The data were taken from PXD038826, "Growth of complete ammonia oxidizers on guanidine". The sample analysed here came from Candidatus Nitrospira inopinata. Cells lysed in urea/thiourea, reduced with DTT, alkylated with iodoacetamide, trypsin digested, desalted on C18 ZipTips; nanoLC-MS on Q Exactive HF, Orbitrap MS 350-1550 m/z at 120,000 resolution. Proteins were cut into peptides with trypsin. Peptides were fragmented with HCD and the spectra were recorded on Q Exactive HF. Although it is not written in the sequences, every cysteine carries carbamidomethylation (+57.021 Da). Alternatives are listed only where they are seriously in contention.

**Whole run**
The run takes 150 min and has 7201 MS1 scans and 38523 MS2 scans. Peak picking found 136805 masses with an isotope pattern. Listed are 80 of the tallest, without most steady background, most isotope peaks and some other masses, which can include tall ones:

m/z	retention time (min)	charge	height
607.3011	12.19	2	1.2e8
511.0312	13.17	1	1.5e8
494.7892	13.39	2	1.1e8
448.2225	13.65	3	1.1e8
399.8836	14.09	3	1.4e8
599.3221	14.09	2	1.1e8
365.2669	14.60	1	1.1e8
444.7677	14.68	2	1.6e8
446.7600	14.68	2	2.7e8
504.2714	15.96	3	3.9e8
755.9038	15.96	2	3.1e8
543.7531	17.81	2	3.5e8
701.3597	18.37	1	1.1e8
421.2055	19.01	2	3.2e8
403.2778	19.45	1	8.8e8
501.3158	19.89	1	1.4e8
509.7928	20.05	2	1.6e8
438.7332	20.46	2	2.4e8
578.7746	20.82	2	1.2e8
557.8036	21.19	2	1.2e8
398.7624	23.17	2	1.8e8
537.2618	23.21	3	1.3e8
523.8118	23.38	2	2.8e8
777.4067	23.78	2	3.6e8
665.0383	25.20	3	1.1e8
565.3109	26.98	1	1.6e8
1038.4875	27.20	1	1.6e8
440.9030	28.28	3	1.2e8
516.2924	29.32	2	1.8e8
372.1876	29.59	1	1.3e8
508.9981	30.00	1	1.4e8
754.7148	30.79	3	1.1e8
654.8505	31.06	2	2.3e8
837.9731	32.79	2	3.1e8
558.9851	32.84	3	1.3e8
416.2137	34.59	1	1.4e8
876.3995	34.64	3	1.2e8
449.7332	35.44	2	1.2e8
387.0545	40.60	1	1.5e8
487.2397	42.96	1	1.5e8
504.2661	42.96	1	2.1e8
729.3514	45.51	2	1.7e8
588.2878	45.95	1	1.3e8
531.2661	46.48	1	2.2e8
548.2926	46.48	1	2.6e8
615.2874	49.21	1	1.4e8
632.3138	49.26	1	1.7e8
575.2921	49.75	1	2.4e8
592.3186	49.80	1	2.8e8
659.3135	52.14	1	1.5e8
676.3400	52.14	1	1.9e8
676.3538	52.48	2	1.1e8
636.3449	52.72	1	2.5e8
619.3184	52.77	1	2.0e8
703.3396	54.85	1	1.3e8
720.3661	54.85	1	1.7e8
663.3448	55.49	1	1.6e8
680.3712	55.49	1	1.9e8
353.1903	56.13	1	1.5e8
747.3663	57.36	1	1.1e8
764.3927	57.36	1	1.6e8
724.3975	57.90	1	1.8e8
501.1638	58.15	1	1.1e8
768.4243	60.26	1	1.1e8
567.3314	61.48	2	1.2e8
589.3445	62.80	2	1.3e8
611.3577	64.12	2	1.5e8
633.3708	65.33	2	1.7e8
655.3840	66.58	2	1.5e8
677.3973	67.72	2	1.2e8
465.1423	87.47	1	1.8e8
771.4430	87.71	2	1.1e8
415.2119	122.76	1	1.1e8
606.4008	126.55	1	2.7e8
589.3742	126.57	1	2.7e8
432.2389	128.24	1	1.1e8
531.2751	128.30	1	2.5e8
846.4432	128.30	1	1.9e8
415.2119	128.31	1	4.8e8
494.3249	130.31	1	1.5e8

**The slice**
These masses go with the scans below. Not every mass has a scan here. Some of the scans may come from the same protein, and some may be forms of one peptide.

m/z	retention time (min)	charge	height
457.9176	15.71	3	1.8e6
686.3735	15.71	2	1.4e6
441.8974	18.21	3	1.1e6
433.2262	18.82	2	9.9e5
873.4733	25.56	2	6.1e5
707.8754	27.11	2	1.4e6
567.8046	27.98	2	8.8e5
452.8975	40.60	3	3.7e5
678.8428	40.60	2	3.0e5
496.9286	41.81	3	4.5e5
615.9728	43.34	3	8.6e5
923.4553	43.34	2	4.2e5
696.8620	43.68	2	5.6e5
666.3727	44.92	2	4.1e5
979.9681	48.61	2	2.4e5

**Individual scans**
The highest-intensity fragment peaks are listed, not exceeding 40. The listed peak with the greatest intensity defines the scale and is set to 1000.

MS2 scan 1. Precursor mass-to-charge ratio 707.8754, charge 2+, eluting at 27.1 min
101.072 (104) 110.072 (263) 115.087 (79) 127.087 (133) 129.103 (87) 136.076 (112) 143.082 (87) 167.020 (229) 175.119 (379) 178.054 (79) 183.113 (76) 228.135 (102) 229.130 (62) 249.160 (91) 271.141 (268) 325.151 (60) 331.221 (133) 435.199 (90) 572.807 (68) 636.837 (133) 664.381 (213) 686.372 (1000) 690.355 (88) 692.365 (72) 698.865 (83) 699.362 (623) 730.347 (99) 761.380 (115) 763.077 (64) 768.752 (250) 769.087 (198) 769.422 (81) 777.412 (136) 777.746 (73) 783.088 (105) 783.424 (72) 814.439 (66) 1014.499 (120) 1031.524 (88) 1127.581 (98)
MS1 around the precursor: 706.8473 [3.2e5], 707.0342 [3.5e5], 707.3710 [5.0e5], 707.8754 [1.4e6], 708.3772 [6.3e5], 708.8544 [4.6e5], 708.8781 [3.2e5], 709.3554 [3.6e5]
Peptide candidates:
1. [+43.0058]-VQLGGAVGETERR: 90%
Marked peaks:
mz,ion
101.072,imm(Q)
115.087,a1
143.082,b1
175.119,y1
228.135,int. LGG
271.141,b2
331.221,y2
572.807,y11++
636.837,y12++
690.355,y5
698.865,p-H2O++
699.362,p-NH3++
730.347,y6-NH3
1014.499,y10-NH3
1031.524,y10
1127.581,y11-NH3

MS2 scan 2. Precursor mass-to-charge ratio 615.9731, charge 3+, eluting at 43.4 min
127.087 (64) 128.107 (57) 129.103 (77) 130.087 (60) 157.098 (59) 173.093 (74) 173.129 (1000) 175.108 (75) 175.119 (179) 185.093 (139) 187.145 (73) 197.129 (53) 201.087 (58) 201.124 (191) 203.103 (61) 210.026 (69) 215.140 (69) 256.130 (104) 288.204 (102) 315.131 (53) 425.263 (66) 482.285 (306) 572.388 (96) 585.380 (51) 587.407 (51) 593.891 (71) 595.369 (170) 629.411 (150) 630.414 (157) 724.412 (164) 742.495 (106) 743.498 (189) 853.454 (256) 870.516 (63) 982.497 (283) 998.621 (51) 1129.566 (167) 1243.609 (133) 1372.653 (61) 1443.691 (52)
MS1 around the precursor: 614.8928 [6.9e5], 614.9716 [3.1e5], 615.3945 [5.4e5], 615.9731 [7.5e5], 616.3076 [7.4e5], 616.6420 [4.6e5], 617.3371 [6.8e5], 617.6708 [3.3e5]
Peptide candidates:
1. SITTAENFEEEIGHLR: 99%
Marked peaks:
mz,ion
173.093,int. TA
173.129,a2
175.108,int. TT-CO
175.119,y1
185.093,int. TT-H2O
187.145,int. IT-CO
197.129,int. IT-H2O
201.087,int. AE
201.124,b2
203.103,int. TT
215.140,int. IT
288.204,y2
315.131,int. AEN
425.263,y3
482.285,y4
595.369,y5
724.412,y6
853.454,y7
982.497,y8
1129.566,y9
1243.609,y10
1372.653,y11
1443.691,y12

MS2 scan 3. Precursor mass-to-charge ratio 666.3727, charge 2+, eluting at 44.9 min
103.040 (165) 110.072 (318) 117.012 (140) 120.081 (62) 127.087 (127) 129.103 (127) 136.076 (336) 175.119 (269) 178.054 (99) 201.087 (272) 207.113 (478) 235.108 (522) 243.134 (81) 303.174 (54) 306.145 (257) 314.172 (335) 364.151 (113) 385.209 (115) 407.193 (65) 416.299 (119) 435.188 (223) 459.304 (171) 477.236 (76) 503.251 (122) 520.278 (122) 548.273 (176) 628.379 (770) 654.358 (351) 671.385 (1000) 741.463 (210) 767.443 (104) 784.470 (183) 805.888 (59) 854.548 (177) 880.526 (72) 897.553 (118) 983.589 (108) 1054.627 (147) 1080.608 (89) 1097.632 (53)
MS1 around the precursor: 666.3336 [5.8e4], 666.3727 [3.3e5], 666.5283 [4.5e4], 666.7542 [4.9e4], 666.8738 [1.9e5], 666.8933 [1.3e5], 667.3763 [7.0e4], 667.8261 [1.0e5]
Peptide candidates:
1. AYAELIPDLK[+43.0058]R: 90%
Marked peaks:
mz,ion
136.076,imm(Y)
175.119,y1
201.087,int. AE
207.113,a2
235.108,b2
243.134,int. EL
306.145,b3
314.172,int. AEL
364.151,int. YAE
407.193,a4
435.188,b4
459.304,y3
477.236,int. YAEL
520.278,a5
548.273,b5
654.358,y5-NH3
671.385,y5
767.443,y6-NH3
784.470,y6
880.526,y7-NH3
897.553,y7
1080.608,y9-NH3
1097.632,y9

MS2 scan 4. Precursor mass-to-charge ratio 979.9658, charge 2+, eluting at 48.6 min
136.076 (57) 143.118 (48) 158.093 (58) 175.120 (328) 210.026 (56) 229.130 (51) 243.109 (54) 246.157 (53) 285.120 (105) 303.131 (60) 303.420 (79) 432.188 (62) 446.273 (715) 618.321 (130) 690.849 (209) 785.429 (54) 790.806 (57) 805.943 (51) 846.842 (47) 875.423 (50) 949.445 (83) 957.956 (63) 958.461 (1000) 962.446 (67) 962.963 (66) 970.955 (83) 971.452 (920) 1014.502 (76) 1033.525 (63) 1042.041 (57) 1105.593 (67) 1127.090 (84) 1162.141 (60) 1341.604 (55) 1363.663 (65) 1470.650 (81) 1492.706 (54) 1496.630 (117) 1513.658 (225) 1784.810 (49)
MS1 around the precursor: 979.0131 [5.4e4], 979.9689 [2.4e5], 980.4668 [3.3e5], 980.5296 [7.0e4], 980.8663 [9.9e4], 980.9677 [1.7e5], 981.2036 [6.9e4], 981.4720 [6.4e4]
Peptide candidates:
1. [+43.0058]-GTTFESYVRQEGDSLAR: 35%
Marked peaks:
mz,ion
136.076,imm(Y)
158.093,y1-NH3
175.120,y1
229.130,y2-NH3
246.157,y2
285.120,b3-H2O
303.131,b3
432.188,b4-H2O
446.273,y4
618.321,y6
690.849,y12++
875.423,y8
970.955,p-H2O++
971.452,p-NH3++
1014.502,y9-NH3
1341.604,b11
1363.663,y12-NH3
1492.706,y13-NH3
1496.630,b13-NH3
1513.658,b13
1784.810,b16

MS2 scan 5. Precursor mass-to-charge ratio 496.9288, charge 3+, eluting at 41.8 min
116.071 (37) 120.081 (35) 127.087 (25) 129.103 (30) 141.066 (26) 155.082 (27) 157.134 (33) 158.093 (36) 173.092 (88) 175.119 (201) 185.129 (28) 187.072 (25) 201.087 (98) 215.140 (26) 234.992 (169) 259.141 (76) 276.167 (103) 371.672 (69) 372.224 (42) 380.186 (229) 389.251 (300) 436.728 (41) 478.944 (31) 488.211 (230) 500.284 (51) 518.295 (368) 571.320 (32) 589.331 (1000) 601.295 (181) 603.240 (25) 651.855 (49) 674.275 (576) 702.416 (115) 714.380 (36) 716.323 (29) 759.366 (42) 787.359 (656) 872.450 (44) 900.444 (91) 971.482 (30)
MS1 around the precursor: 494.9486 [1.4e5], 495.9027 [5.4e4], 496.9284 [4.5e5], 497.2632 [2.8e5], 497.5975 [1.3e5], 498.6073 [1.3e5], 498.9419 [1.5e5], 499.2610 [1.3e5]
Peptide candidates:
1. ADTRDDLIAELTR: 99%
Marked peaks:
mz,ion
157.134,int. IA-CO
158.093,y1-NH3
173.092,int. AE-CO
175.119,y1
185.129,int. IA
187.072,b2
201.087,int. AE
215.140,int. LT
259.141,y2-NH3
276.167,y2
372.224,y3-NH3
389.251,y3
488.211,int. DTRD
500.284,y4-H2O
518.295,y4
571.320,y5-H2O
589.331,y5
651.855,y11++
674.275,b6
702.416,y6
759.366,a7
787.359,b7
872.450,a8
900.444,b8
971.482,b9

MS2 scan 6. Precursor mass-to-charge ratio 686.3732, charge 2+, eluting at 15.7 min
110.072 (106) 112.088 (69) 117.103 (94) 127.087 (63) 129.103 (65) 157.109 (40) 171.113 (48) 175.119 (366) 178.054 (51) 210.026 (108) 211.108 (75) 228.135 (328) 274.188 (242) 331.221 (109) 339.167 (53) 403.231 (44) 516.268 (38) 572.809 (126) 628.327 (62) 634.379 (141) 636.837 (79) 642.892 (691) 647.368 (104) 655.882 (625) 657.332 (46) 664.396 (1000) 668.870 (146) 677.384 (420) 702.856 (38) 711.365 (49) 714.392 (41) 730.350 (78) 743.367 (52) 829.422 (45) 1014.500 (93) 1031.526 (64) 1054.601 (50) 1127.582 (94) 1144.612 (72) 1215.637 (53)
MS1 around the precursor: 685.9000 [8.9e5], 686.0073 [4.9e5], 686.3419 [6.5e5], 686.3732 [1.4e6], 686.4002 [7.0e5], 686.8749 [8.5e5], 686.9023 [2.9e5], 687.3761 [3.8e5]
Relative to scan 1, this peptide measures about 43.00 Da lighter. Recurring here: that scan's y1, y2, y10, y11++ and y12++. Shifted by that mass: that scan's b2 to 228.135.
Peptide candidates:
1. VQLGGAVGETERR: 90%
Marked peaks:
mz,ion
112.088,imm(R-NH3)
157.109,y1-H2O
175.119,y1
211.108,b2-NH3
228.135,b2
331.221,y2
516.268,y10++
572.809,y11++
628.327,y12-NH3++
636.837,y12++
730.350,y6-NH3
829.422,y7-NH3
1014.500,y10-NH3
1031.526,y10
1127.582,y11-NH3
1144.612,y11

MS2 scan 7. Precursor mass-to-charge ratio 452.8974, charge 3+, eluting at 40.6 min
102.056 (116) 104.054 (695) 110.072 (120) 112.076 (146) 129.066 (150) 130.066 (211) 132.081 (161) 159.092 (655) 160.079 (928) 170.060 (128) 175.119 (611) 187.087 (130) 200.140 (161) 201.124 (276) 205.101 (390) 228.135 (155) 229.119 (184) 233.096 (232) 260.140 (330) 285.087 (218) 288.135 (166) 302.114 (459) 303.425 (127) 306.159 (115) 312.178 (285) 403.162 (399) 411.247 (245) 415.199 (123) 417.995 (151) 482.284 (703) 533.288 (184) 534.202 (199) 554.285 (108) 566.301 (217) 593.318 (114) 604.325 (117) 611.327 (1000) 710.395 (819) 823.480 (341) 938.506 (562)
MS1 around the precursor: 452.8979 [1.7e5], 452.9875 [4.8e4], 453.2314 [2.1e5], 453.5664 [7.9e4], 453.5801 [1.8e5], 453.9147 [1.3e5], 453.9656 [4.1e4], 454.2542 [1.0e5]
Peptide candidates:
1. MTWDIVEAVHR: 99%
Marked peaks:
mz,ion
102.056,imm(E)
104.054,imm(M)
110.072,imm(H)
159.092,imm(W)
175.119,y1
201.124,int. DI-CO
205.101,a2
229.119,int. DI
233.096,b2
260.140,int. TW-CO
288.135,int. TW
302.114,int. WD
312.178,y2
403.162,int. TWD
411.247,y3
415.199,int. WDI
482.284,y4
534.202,b4
554.285,y9-NH3++
593.318,y5-H2O
611.327,y5
710.395,y6
823.480,y7
938.506,y8

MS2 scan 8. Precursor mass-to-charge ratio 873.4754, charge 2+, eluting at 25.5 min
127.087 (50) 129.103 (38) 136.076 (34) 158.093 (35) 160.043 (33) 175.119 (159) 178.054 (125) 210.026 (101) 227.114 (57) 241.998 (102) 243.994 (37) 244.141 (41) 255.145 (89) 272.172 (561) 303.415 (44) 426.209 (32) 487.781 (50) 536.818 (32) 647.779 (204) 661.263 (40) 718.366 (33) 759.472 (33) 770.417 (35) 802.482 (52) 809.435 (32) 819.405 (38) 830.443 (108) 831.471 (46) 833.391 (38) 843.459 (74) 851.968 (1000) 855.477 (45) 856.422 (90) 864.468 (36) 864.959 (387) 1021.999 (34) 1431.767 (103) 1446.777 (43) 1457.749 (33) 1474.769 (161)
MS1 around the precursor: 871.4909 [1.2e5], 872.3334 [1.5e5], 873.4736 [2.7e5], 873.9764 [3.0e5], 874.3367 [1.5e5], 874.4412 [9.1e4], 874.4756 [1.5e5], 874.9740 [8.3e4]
Peptide candidates:
1. SRAGAIVTK[+43.0058]SMTVEPR: 40%
Marked peaks:
mz,ion
158.093,y1-NH3
175.119,y1
227.114,b2-NH3
244.141,b2
255.145,y2-NH3
272.172,y2
426.209,b5-NH3
819.405,y7
864.468,p-H2O++
864.959,p-NH3++
1431.767,y13
1446.777,a14
1457.749,b14-NH3
1474.769,b14

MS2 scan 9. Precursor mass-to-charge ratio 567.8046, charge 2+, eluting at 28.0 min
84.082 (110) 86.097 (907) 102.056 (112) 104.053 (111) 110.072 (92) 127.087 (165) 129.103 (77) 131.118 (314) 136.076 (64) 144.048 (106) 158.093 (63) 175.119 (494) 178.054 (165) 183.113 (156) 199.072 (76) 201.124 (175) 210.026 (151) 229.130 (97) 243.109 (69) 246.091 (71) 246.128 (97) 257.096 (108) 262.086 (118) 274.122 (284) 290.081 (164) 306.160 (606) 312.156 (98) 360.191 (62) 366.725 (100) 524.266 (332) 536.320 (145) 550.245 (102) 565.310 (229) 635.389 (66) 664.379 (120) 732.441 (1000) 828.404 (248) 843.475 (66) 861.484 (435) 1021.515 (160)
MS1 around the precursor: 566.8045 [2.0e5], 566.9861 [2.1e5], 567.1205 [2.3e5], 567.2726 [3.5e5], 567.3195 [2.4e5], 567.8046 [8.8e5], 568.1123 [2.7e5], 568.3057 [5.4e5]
Peptide candidates:
1. ICEPVYVVR: 99%
Marked peaks:
mz,ion
86.097,imm(L/I)
102.056,imm(E)
136.076,imm(Y)
158.093,y1-NH3
175.119,y1
246.128,a2
262.086,int. CE-CO
274.122,b2
290.081,int. CE
360.191,int. PVY
366.725,y6++
536.320,y4
635.389,y5
732.441,y6
843.475,y7-H2O
861.484,y7
1021.515,y8

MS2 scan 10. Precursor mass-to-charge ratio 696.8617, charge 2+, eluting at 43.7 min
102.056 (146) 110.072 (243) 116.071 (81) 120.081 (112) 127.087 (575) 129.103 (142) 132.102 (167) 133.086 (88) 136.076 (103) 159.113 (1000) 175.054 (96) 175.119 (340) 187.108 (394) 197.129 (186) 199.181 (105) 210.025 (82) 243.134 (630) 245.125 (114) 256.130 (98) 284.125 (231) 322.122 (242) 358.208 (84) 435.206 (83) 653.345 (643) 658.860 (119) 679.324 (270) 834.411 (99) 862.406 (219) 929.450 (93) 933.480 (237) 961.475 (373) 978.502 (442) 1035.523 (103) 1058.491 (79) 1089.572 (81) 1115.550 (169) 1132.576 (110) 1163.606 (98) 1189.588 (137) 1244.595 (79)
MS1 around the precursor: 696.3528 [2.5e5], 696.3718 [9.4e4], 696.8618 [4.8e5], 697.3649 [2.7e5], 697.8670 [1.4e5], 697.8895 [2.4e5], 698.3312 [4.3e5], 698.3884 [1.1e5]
Peptide candidates:
1. SVEDFRGAVK[+43.0058]EL: 90%
Marked peaks:
mz,ion
102.056,imm(E)
120.081,imm(F)
132.102,y1
159.113,a2
187.108,b2
243.134,y2-H2O
653.345,y11++
834.411,a8
862.406,b8
933.480,a9
961.475,b9
1115.550,b10-NH3
1132.576,b10
1189.588,y10-NH3
1244.595,b11-NH3

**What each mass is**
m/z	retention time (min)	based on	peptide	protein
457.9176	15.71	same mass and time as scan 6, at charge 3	VQLGGAVGETERR	malQ
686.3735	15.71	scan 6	VQLGGAVGETERR	malQ
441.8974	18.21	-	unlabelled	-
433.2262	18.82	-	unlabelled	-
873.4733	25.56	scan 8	SRAGAIVTK[+43.0058]SMTVEPR (only a guess)	pyrD, if the peptide is right
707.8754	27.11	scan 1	[+43.0058]-VQLGGAVGETERR	malQ
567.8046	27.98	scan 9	ICEPVYVVR	malQ
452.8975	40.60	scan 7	MTWDIVEAVHR	malQ
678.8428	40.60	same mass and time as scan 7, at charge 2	MTWDIVEAVHR	malQ
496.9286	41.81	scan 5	ADTRDDLIAELTR	malQ
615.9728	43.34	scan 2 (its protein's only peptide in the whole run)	SITTAENFEEEIGHLR	Lipoprotein (A0A0S4KS45) (rests on one peptide)
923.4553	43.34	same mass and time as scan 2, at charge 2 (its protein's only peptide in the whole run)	SITTAENFEEEIGHLR	Lipoprotein (A0A0S4KS45) (rests on one peptide)
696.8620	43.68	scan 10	SVEDFRGAVK[+43.0058]EL	pyrD
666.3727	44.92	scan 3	AYAELIPDLK[+43.0058]R	pyrD
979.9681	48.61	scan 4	[+43.0058]-GTTFESYVRQEGDSLAR (only a guess)	malQ, if the peptide is right

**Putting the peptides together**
- Scans 1, 5, 6, 7 and 9: 4 peptides of 4-alpha-glucanotransferase (malQ, A0A0S4KXX2, Candidatus Nitrospira). These scans cover residues 49-61, 70-78, 621-633 and 669-679 of its 748 residues. Scan 4 may belong here too.
- Scans 3 and 10: 2 peptides of Dihydroorotate dehydrogenase (pyrD, A0A0S4KTQ5, Candidatus Nitrospira). These scans cover residues 80-90 and 298-309 of its 309 residues. Scan 8 may belong here too.